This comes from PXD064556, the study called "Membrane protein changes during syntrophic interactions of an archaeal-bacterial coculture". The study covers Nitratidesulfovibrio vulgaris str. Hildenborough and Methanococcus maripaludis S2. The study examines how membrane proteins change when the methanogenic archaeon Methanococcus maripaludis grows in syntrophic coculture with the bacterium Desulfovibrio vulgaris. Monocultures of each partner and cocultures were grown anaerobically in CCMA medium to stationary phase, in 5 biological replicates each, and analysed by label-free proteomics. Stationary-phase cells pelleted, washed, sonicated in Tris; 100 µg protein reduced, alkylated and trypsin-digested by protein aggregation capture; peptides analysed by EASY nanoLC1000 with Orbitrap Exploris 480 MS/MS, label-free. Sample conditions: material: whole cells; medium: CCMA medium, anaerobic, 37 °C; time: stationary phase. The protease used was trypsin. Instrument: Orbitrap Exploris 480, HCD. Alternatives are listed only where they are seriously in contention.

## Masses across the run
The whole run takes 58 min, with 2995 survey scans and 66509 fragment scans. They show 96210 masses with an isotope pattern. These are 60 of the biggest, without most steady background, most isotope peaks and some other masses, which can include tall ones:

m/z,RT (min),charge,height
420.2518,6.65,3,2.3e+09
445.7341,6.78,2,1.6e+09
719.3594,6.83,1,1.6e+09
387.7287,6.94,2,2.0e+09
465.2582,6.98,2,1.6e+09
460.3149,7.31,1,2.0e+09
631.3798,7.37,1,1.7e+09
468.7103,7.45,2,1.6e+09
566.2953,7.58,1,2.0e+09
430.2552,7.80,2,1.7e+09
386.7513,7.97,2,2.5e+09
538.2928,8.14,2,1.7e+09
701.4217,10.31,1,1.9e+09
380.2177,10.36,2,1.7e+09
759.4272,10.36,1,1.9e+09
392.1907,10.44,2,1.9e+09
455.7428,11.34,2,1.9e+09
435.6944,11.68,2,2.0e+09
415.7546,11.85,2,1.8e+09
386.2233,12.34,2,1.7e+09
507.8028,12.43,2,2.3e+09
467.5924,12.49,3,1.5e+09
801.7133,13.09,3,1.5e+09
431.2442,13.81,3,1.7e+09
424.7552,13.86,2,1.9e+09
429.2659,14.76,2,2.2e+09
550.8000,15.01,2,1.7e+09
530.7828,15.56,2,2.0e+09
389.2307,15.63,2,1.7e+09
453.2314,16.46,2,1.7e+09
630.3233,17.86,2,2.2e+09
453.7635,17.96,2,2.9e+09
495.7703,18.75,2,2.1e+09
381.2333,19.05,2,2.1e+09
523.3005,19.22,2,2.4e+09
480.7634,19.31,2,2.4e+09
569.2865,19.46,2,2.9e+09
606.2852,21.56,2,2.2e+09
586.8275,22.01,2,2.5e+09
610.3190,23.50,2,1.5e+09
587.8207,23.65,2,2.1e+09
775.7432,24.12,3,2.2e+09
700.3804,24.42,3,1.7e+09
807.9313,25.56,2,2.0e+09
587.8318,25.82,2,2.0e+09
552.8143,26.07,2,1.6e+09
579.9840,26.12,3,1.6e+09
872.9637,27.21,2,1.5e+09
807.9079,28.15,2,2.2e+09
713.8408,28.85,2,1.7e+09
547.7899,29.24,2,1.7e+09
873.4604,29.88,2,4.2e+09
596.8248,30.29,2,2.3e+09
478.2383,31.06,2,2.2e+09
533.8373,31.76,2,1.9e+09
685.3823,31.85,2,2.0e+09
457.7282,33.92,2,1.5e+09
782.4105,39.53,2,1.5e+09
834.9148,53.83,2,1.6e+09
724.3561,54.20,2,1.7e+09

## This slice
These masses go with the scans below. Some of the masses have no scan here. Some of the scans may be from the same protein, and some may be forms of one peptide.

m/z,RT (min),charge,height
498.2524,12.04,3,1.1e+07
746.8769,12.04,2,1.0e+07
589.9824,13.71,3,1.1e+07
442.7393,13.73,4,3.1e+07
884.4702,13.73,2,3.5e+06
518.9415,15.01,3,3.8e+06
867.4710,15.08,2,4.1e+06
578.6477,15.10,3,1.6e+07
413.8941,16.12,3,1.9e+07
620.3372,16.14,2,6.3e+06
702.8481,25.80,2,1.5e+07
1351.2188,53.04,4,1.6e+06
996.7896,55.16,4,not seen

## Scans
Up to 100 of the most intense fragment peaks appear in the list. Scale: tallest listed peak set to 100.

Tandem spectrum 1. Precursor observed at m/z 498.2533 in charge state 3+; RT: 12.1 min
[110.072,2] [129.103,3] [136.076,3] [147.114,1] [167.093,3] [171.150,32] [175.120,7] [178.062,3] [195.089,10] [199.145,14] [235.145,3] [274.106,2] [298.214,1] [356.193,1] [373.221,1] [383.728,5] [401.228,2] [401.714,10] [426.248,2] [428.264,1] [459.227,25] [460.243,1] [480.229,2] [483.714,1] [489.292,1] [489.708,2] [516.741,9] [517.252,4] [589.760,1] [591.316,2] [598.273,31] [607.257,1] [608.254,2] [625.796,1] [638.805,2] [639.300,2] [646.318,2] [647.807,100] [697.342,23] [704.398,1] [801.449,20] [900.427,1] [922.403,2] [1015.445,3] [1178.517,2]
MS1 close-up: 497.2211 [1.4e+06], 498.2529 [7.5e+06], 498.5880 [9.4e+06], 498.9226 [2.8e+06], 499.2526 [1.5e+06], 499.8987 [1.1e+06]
Best match: VVVYDDREGSPTR (almost certain, 99%)
Source protein: Polysaccharide biosynthesis domain protein (DVU_0074, Q72FY9, Nitratidesulfovibrio vulgaris)
Peak identities:
Y immonium: 136.08
a2: 171.15
y1: 175.12
b2: 199.15
int. EGS: 274.11
b3: 298.21
y3-17: 356.19
y3: 373.22
y7^2+: 401.71
y8^2+: 459.23
b8-17^2+: 480.23
y9^2+: 516.74
b9^2+: 517.25
y10-17^2+: 589.76
y10^2+: 598.27
y11-18^2+: 638.81
y11-17^2+: 639.30
y6: 646.32
y11^2+: 647.81
y12^2+: 697.34
y8-17: 900.43
y9-17: 1015.45
y10-17: 1178.52

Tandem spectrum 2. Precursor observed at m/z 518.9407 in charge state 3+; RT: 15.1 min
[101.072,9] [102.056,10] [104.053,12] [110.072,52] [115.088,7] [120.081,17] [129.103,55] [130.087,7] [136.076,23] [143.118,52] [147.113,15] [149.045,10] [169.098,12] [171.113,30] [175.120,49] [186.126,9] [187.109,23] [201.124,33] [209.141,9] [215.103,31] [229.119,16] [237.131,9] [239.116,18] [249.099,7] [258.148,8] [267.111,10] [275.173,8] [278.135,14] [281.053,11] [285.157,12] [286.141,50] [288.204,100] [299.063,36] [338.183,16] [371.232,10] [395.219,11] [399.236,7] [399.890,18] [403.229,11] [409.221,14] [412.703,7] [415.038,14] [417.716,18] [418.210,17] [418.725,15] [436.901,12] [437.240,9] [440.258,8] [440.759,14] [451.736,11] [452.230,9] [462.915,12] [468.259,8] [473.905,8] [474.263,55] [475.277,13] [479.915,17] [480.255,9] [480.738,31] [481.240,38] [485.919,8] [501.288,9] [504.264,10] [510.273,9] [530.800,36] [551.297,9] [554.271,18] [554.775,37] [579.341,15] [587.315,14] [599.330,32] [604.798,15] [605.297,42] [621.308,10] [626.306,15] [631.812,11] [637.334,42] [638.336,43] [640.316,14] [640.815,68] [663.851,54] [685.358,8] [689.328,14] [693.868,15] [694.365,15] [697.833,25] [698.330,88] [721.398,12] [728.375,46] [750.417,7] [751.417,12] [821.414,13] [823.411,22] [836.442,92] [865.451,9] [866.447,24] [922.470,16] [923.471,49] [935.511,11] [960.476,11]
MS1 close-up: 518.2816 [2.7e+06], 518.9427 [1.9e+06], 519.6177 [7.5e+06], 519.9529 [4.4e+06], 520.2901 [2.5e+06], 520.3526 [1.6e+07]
Best match: VEEHILGRPDAYR (almost certain, 99%)
Source protein: Polysaccharide biosynthesis domain protein (DVU_0074, Q72FY9, Nitratidesulfovibrio vulgaris)
Peak identities:
E immonium: 102.06
H immonium: 110.07
Y immonium: 136.08
y1: 175.12
a2: 201.12
b2: 229.12
y2: 338.18
y10^3+: 399.89
y3: 409.22
y7^2+: 417.72
y8^2+: 474.26
y12^3+: 485.92
y9^2+: 530.80
y10^2+: 599.33
y11^2+: 663.85
b6: 721.40
y12^2+: 728.38
Apparently also in the isolation window: GINVTHVPIAHGEGR, charge 3, m/z 519.62; its peaks: b2 171.11, b3 285.16, y6 626.31, y8 836.44, y9 935.51

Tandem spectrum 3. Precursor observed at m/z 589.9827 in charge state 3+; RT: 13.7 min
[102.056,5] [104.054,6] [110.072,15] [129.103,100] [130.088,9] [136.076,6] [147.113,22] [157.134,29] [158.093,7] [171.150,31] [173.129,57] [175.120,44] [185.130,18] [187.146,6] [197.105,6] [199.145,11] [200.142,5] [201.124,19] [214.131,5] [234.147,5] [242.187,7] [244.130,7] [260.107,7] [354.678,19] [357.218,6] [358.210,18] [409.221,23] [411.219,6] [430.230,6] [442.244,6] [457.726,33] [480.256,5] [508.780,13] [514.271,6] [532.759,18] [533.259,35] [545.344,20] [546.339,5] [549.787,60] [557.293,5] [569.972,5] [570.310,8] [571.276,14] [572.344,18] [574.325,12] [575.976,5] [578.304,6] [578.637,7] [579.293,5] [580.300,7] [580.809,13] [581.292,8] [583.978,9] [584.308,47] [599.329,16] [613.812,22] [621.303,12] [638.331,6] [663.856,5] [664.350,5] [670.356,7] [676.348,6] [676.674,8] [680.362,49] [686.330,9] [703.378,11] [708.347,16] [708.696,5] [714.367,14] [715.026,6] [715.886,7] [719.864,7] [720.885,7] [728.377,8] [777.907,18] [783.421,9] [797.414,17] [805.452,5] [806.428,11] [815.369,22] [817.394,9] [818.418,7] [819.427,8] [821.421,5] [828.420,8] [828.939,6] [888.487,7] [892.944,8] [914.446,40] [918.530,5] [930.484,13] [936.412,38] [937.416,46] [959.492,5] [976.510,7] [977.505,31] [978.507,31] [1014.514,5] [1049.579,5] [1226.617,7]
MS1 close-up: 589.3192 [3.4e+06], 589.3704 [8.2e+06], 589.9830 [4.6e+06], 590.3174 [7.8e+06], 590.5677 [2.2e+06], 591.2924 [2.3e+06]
Against scan 2, the neutral mass is about 213.13 Da heavier. The peaks in common include that scan's y1, y3, y10^2+, y11^2+ and y12^2+. Shifted by that mass: scan 2's b2 to 442.24 (b4 here).
Best match: GRVEEHILGRPDAYR (almost certain, 99%)
Source protein: Polysaccharide biosynthesis domain protein (DVU_0074, Q72FY9, Nitratidesulfovibrio vulgaris)
Peak identities:
E immonium: 102.06
H immonium: 110.07
Y immonium: 136.08
y1-17: 158.09
y1: 175.12
b2-17: 197.11
b2: 214.13
b6^2+: 354.68
y3: 409.22
b7^2+: 411.22
b4: 442.24
b10^2+: 574.33
precursor-18^3+: 583.98
precursor-17^3+: 584.31
y10^2+: 599.33
y5: 621.30
y11^2+: 663.86
b12^2+: 680.36
b6: 708.35
b13^2+: 715.89
y12-17^2+: 719.86
y12^2+: 728.38
y13^2+: 777.91
b14^2+: 797.41
y7-17: 817.39
b7: 821.42
y8-17: 930.48

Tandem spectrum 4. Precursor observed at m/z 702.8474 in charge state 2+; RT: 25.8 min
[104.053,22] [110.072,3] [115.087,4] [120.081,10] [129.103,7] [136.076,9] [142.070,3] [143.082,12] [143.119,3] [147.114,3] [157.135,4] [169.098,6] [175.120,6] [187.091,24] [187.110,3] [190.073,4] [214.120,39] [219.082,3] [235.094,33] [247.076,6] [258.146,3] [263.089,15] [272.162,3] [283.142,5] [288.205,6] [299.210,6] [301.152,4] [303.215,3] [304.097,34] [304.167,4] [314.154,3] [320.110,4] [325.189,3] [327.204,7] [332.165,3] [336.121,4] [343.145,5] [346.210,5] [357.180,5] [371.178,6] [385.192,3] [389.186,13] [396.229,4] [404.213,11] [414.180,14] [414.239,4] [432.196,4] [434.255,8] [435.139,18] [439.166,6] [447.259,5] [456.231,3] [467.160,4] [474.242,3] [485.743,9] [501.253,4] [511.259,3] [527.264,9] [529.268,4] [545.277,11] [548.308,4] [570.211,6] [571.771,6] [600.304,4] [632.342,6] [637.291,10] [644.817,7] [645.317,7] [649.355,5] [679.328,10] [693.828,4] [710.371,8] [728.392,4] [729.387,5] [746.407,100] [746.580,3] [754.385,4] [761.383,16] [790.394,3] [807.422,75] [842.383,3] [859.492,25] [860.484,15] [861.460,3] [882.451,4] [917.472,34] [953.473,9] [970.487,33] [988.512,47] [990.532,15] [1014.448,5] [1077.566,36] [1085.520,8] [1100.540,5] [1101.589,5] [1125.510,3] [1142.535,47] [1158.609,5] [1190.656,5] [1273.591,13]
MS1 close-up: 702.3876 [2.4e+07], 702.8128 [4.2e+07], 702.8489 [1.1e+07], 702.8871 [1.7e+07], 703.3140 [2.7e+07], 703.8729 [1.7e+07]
Best match: MDGIAGVETQDLR (almost certain, 99%)
Source protein: Polysaccharide biosynthesis domain protein (DVU_0074, Q72FY9, Nitratidesulfovibrio vulgaris)
Peak identities:
M immonium: 104.05
y1: 175.12
a2: 219.08
b2: 247.08
y2: 288.21
b3: 304.10
int. QDL: 357.18
y5: 632.34
y6: 761.38
y8: 917.47
y9: 988.51
y10: 1101.59
y11: 1158.61
Apparently also in the isolation window: AAALSMIPTTTGAAK, charge 2, m/z 702.39; its peaks: b2 143.08, y1 147.11, b3 214.12, b4 327.20, y4 346.21, b5 414.24, y5 447.26, b6 545.28, y6 548.31, y7 649.36, y8 746.41, y9 859.49, y10 990.53, y11 1077.57, y12 1190.66

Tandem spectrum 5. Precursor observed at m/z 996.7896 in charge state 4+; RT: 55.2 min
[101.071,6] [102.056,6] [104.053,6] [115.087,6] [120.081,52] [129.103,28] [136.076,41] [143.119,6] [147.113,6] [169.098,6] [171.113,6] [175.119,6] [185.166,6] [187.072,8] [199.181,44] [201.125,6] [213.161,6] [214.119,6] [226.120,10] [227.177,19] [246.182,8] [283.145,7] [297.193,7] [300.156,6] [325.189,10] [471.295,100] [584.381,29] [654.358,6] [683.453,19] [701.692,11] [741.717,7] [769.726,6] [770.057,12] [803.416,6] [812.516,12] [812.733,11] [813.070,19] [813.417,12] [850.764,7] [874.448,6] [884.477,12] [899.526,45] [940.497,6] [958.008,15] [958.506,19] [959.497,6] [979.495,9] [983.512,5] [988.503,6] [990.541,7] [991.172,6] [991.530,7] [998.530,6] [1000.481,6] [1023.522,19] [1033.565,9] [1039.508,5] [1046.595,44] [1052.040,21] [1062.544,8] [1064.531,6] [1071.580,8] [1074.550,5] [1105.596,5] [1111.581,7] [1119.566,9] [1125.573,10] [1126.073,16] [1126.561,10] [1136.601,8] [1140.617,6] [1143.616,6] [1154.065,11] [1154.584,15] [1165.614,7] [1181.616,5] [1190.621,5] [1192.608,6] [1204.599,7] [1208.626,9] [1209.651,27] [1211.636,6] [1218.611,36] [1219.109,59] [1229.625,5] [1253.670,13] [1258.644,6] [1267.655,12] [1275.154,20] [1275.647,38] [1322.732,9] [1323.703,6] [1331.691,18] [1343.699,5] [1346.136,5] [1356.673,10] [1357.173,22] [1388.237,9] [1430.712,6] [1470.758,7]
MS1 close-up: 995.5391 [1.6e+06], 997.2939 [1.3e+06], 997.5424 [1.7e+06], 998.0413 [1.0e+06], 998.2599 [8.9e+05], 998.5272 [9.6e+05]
Best match: IIPTDGGPVLHMLRPDAPLFMGFGELYFSEVLPGAVK (highly likely, 90%)
Source protein: Polysaccharide biosynthesis domain protein (DVU_0074, Q72FY9, Nitratidesulfovibrio vulgaris)
Peak identities:
E immonium: 102.06
M immonium: 104.05
F immonium: 120.08
y1-18: 129.10
Y immonium: 136.08
y1: 147.11
a2: 199.18
int. PGA: 226.12
b2: 227.18
y2: 246.18
int. GEL: 300.16
int. PGAV: 325.19
y5: 471.30
y6: 584.38
b7: 654.36
y7: 683.45
y9: 899.53
y10: 1046.60
b21^2+: 1136.60
y11: 1209.65
b24-17^2+: 1258.64
y12: 1322.73
b25^2+: 1331.69
b26^2+: 1388.24

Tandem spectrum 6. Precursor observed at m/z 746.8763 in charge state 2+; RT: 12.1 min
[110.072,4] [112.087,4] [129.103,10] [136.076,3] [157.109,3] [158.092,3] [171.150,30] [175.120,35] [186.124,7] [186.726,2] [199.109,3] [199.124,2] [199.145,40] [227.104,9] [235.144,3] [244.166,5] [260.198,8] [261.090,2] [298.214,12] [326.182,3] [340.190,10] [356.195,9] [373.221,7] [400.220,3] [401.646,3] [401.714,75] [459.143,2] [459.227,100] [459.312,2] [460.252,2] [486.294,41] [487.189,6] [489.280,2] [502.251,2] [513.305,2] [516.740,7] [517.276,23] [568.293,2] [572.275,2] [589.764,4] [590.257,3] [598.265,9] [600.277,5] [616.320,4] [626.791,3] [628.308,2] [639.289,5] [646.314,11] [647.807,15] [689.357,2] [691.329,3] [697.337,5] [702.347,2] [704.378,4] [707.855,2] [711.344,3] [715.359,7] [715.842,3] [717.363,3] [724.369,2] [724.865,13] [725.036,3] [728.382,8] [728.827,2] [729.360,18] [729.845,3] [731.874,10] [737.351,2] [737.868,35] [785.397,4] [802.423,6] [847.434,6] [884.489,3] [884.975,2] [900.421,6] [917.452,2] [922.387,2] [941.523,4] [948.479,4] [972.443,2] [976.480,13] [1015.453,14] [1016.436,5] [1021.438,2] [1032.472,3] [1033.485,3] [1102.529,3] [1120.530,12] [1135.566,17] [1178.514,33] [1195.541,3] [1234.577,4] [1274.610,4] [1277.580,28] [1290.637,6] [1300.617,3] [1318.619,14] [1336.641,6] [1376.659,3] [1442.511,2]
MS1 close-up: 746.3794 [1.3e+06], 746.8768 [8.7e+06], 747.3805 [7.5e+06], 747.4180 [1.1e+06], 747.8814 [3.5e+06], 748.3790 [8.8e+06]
The same neutral mass as scan 1, at another charge and at about the same time. The peaks in common include scan 1's y3, y6, y7^2+, y8^2+, y9^2+, y10^2+, y11^2+ and y12^2+.
Best match: VVVYDDREGSPTR (almost certain, 99%)
Source protein: Polysaccharide biosynthesis domain protein (DVU_0074, Q72FY9, Nitratidesulfovibrio vulgaris)
Peak identities:
R-17 immonium: 112.09
Y immonium: 136.08
y1-18: 157.11
y1-17: 158.09
a2: 171.15
y1: 175.12
int. PT: 199.11
b2: 199.15
b3: 298.21
y3-17: 356.20
y3: 373.22
y7^2+: 401.71
y8^2+: 459.23
y4: 460.25
y9^2+: 516.74
y5: 517.28
y10-17^2+: 589.76
y10^2+: 598.27
y6-18: 628.31
y11-17^2+: 639.29
y6: 646.31
y11^2+: 647.81
b6: 691.33
y12^2+: 697.34
precursor-18^2+: 737.87
y7-17: 785.40
y7: 802.42
b7: 847.43
y8-17: 900.42
y8: 917.45
a8: 948.48
b8: 976.48
y9-17: 1015.45
y9: 1032.47
b9: 1033.49
b10-18: 1102.53
b10: 1120.53
y10-17: 1178.51
y10: 1195.54
y11-17: 1277.58
a12: 1290.64
b12-18: 1300.62
b12: 1318.62
y12-17: 1376.66

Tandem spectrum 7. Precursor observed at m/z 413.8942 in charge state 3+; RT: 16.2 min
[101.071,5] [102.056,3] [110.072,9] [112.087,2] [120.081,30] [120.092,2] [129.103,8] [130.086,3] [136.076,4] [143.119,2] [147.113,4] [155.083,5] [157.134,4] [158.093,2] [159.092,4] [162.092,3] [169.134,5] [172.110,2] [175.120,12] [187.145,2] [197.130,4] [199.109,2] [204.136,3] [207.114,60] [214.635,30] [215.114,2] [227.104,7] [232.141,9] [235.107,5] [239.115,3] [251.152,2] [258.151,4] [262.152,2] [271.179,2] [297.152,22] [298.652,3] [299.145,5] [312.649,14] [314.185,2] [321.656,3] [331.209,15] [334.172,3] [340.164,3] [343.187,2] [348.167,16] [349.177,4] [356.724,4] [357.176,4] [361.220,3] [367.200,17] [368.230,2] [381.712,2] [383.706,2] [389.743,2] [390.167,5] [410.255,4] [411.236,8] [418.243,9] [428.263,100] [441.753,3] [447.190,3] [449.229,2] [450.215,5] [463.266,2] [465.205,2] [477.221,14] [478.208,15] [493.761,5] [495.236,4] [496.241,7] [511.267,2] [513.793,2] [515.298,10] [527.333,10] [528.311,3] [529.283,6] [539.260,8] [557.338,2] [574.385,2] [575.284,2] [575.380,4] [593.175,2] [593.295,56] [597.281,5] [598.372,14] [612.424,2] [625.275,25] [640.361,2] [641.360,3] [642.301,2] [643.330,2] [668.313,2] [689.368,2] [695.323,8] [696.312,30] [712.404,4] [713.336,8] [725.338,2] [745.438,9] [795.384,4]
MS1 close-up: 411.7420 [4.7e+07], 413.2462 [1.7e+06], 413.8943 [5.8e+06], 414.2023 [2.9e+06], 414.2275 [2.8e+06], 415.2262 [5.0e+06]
Best match: QTQHFAVPVGR (almost certain, 99%)
Source protein: Polysaccharide biosynthesis domain protein (DVU_0074, Q72FY9, Nitratidesulfovibrio vulgaris)
Peak identities:
a1: 101.07
H immonium: 110.07
R-17 immonium: 112.09
F immonium: 120.08
y1-17: 158.09
int. VP-28: 169.13
y1: 175.12
int. VP: 197.13
y4^2+: 214.64
y2-17: 215.11
y2: 232.14
b4-18^2+: 239.12
b5-18^2+: 312.65
y3-17: 314.19
b5^2+: 321.66
y3: 331.21
b3-18: 340.16
b6-18^2+: 348.17
b6^2+: 357.18
y4-18: 410.26
y4-17: 411.24
y4: 428.26
y8^2+: 441.75
b4-18: 477.22
b4-17: 478.21
b4: 495.24
y5: 527.33
y6: 598.37
b5-17: 625.28
b5: 642.30
b6-18: 695.32
b6-17: 696.31
b6: 713.34
y7: 745.44
b7-17: 795.38

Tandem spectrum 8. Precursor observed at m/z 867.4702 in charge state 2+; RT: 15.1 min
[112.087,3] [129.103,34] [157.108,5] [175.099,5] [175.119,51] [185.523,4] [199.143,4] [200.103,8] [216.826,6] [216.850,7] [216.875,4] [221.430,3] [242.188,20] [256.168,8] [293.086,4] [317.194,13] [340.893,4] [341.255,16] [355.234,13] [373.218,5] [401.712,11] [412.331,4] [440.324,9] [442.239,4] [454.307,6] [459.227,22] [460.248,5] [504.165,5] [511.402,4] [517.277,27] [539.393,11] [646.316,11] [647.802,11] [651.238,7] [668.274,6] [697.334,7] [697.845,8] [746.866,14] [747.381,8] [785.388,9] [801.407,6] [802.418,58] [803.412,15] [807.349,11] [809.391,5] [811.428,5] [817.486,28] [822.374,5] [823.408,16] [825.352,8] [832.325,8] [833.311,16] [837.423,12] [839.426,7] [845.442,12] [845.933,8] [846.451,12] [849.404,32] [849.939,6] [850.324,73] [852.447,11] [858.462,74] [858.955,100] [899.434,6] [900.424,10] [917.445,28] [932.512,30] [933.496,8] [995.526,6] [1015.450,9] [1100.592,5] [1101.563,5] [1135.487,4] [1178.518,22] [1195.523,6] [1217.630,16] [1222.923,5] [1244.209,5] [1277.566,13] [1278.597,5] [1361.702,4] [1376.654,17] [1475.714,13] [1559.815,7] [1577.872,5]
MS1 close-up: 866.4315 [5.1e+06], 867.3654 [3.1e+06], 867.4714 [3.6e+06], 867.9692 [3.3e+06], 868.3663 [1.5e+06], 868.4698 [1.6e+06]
Against scan 1, the neutral mass is about 241.19 Da heavier. Recurring here: scan 1's y1, y3, y6, y7^2+, y8^2+, y11^2+ and y12^2+. Shifted by that mass: that scan's b2 to 440.32 (b4 here), b3 to 539.39 (b5 here).
Best match: LKVVVYDDREGSPTR (almost certain, 99%)
Source protein: Polysaccharide biosynthesis domain protein (DVU_0074, Q72FY9, Nitratidesulfovibrio vulgaris)
Peak identities:
R-17 immonium: 112.09
y1-18: 157.11
y1: 175.12
int. VV: 199.14
b2: 242.19
b3: 341.26
y3: 373.22
y7^2+: 401.71
a4: 412.33
b4: 440.32
y4-18: 442.24
y8^2+: 459.23
y4: 460.25
y5: 517.28
b5: 539.39
y6: 646.32
y11^2+: 647.80
y12^2+: 697.33
y13^2+: 746.87
y7-17: 785.39
y7: 802.42
b7: 817.49
precursor-18^2+: 858.46
precursor-17^2+: 858.96
y8-18: 899.43
y8-17: 900.42
y8: 917.45
b8: 932.51
y9-17: 1015.45
y10-17: 1178.52
y10: 1195.52
b10: 1217.63
y11-17: 1277.57
b12: 1361.70
y12-17: 1376.65
y13-17: 1475.71
b14: 1559.82

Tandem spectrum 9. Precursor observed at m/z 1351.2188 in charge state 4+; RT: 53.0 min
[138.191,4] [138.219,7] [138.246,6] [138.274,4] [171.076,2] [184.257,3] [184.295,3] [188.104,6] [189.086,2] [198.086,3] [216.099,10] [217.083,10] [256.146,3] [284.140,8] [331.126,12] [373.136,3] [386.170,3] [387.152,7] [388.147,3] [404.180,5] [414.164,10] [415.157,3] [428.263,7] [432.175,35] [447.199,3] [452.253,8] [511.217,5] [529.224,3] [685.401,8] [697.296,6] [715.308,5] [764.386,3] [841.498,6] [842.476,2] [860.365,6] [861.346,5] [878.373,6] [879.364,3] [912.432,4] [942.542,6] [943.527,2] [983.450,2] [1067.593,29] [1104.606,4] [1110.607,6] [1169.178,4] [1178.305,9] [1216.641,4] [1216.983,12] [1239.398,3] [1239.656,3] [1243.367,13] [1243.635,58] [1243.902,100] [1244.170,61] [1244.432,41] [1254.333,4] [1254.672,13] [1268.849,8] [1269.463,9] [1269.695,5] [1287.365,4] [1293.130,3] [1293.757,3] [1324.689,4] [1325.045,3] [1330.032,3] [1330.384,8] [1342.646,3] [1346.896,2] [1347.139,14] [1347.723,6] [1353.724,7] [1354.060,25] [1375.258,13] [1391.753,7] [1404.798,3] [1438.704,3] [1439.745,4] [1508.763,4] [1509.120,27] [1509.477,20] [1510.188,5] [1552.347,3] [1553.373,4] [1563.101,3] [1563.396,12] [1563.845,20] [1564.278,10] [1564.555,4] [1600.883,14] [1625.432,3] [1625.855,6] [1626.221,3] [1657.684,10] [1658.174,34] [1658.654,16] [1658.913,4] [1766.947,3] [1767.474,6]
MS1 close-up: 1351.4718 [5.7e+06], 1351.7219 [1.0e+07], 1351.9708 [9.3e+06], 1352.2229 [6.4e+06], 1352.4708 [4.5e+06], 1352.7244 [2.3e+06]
Best match: not identified

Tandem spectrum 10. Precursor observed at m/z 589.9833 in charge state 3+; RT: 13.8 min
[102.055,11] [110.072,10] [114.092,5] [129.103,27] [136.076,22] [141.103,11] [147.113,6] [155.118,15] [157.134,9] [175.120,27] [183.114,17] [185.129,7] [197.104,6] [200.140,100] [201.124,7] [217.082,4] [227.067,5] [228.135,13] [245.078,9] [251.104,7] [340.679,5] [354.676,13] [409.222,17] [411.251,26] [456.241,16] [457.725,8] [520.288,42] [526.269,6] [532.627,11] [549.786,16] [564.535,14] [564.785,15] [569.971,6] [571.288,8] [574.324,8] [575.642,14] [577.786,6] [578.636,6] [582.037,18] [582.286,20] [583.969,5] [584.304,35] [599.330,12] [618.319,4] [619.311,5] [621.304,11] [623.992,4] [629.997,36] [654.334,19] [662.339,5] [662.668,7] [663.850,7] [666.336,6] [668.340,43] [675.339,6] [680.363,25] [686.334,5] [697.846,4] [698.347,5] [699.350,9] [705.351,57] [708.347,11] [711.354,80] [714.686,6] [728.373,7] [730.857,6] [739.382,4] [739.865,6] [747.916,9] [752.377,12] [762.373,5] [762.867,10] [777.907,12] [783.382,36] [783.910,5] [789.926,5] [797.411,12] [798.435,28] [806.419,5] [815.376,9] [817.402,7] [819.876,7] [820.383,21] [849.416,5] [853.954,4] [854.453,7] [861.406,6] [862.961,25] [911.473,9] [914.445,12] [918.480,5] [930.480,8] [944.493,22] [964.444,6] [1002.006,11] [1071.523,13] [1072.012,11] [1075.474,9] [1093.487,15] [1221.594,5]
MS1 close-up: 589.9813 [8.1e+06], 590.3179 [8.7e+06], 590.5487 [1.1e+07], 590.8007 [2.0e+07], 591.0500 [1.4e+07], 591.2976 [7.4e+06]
The same precursor as scan 3 and at about the same time. Shared peaks include that scan's b14^2+, y1, y3, y5, y10^2+, y11^2+, y12^2+ and y13^2+.
Best match: GRVEEHILGRPDAYR (almost certain, 99%)
Source protein: Polysaccharide biosynthesis domain protein (DVU_0074, Q72FY9, Nitratidesulfovibrio vulgaris)
Peak identities:
E immonium: 102.06
H immonium: 110.07
Y immonium: 136.08
y1: 175.12
b2-17: 197.10
b6^2+: 354.68
y3: 409.22
b5: 571.29
b10^2+: 574.32
precursor-17^3+: 584.30
y10^2+: 599.33
y5: 621.30
y11^2+: 663.85
b12^2+: 680.36
b6: 708.35
y12^2+: 728.37
y13^2+: 777.91
b14^2+: 797.41
y7-17: 817.40
y8-17: 930.48
Apparently also in the isolation window: NIEDYETARIDKKEQDHVR, charge 4, m/z 590.55; its peaks: b2 228.14, y3 411.25, y5 654.33, y6 783.38, y7 911.47

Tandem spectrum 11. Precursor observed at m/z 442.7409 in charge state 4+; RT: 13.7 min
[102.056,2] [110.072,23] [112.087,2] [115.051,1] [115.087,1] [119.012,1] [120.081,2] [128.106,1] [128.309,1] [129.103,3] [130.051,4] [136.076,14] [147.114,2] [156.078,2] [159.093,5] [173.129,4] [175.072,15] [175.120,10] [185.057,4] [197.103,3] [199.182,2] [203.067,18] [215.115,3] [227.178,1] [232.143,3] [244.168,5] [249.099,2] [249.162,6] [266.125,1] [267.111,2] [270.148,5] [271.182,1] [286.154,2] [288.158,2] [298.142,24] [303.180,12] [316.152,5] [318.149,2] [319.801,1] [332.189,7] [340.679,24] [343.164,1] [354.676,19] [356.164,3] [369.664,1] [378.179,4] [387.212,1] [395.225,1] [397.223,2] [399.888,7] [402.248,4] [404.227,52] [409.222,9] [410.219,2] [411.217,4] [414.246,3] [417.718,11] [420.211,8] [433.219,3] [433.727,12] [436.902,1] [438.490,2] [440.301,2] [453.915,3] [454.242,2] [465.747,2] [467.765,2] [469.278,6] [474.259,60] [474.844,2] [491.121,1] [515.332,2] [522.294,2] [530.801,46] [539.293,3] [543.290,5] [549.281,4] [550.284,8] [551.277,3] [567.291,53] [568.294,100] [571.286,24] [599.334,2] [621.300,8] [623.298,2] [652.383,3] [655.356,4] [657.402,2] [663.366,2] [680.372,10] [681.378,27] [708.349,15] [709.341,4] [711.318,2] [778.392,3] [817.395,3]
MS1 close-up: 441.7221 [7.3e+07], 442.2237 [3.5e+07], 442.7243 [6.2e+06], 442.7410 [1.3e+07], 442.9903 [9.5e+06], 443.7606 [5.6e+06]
Same neutral mass as scan 10, at another charge and at about the same time. Recurring here: that scan's b5, b6, b6^2+, b12^2+, y1, y3, y5 and y10^2+.
Best match: GRVEEHILGRPDAYR (almost certain, 99%)
Source protein: Polysaccharide biosynthesis domain protein (DVU_0074, Q72FY9, Nitratidesulfovibrio vulgaris)
Peak identities:
E immonium: 102.06
H immonium: 110.07
R-17 immonium: 112.09
Y immonium: 136.08
y1: 175.12
b2-17: 197.10
b6^2+: 354.68
y10^3+: 399.89
y3: 409.22
b7^2+: 411.22
y7^2+: 417.72
precursor-17^4+: 438.49
int. ILGR: 440.30
b12^3+: 453.92
y8-17^2+: 465.75
b8^2+: 467.77
y8^2+: 474.26
y9-17^2+: 522.29
y9^2+: 530.80
a5: 543.29
b5: 571.29
y10^2+: 599.33
y5: 621.30
b12^2+: 680.37
b6: 708.35
y7-17: 817.40
Apparently also in the isolation window: DSLYTAGR, charge 2, m/z 441.72; its peaks: b2 203.07, y2 232.14, y3 303.18, b3 316.15, y4 404.23, y5 567.29

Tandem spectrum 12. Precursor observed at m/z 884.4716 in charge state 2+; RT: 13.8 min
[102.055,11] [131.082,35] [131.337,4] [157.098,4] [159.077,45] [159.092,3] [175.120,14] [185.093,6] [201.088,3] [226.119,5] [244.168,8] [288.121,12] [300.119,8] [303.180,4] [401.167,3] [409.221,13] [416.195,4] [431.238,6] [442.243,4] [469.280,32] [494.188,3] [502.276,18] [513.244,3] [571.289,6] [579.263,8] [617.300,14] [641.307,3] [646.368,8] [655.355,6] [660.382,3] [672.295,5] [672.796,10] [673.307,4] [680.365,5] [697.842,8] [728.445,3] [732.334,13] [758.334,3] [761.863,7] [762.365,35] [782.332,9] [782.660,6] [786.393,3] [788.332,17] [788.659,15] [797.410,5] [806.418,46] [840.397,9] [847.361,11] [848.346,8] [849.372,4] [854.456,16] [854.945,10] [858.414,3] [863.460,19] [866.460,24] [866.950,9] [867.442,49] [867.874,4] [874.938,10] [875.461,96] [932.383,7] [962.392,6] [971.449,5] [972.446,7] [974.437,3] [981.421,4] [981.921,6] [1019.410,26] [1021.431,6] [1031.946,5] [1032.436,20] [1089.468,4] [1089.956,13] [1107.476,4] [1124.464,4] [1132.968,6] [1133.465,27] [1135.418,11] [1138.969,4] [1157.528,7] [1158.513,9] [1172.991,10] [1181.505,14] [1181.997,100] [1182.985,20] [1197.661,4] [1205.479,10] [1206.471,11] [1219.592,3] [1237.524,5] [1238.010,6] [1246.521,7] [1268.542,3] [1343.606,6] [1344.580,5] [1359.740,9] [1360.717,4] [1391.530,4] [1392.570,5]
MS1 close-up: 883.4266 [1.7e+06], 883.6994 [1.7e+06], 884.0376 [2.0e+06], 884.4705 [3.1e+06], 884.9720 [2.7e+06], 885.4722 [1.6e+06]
Same neutral mass as scan 10, at another charge and at about the same time. The peaks in common include that scan's b5, b12^2+, b14^2+, y1 and y3.
Best match: GRVEEHILGRPDAYR (highly likely, 85%); alternatively anything else (less likely, 15%)
Source protein: Polysaccharide biosynthesis domain protein (DVU_0074, Q72FY9, Nitratidesulfovibrio vulgaris)
Peak identities:
E immonium: 102.06
y1: 175.12
y3: 409.22
b4: 442.24
b5: 571.29
b12^2+: 680.37
b14^2+: 797.41
precursor-18^2+: 875.46
y10: 1197.66
Apparently also in the isolation window: SAEPSDTVERADADADGDDDDAQQR, charge 3, m/z 883.70; its peaks: b2 159.08, b3 288.12, y2 303.18, y3 431.24, y4 502.28, y5 617.30, y6 732.33, y7 847.36, y8 962.39, y9 1019.41, y11 1205.48, y13 1391.53

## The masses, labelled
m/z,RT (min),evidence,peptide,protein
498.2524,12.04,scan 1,VVVYDDREGSPTR,Polysaccharide biosynthesis domain protein (Q72FY9)
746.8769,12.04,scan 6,VVVYDDREGSPTR,Polysaccharide biosynthesis domain protein (Q72FY9)
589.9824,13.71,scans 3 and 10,GRVEEHILGRPDAYR,Polysaccharide biosynthesis domain protein (Q72FY9)
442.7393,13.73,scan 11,GRVEEHILGRPDAYR,Polysaccharide biosynthesis domain protein (Q72FY9)
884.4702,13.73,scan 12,GRVEEHILGRPDAYR,Polysaccharide biosynthesis domain protein (Q72FY9)
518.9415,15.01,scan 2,VEEHILGRPDAYR,Polysaccharide biosynthesis domain protein (Q72FY9)
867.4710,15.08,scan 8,LKVVVYDDREGSPTR,Polysaccharide biosynthesis domain protein (Q72FY9)
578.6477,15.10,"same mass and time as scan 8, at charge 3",LKVVVYDDREGSPTR,Polysaccharide biosynthesis domain protein (Q72FY9)
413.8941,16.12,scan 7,QTQHFAVPVGR,Polysaccharide biosynthesis domain protein (Q72FY9)
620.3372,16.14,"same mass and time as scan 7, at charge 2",QTQHFAVPVGR,Polysaccharide biosynthesis domain protein (Q72FY9)
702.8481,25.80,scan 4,MDGIAGVETQDLR,Polysaccharide biosynthesis domain protein (Q72FY9)
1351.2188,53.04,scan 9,unassigned,-
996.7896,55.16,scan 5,IIPTDGGPVLHMLRPDAPLFMGFGELYFSEVLPGAVK,Polysaccharide biosynthesis domain protein (Q72FY9)

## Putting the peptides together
- Scans 1, 2, 3, 4, 5, 6, 7, 8, 10, 11 and 12: 7 peptides of Polysaccharide biosynthesis domain protein (DVU_0074, Q72FY9, Nitratidesulfovibrio vulgaris). These scans cover residues 1-50 and 58-98 of its 147 residues.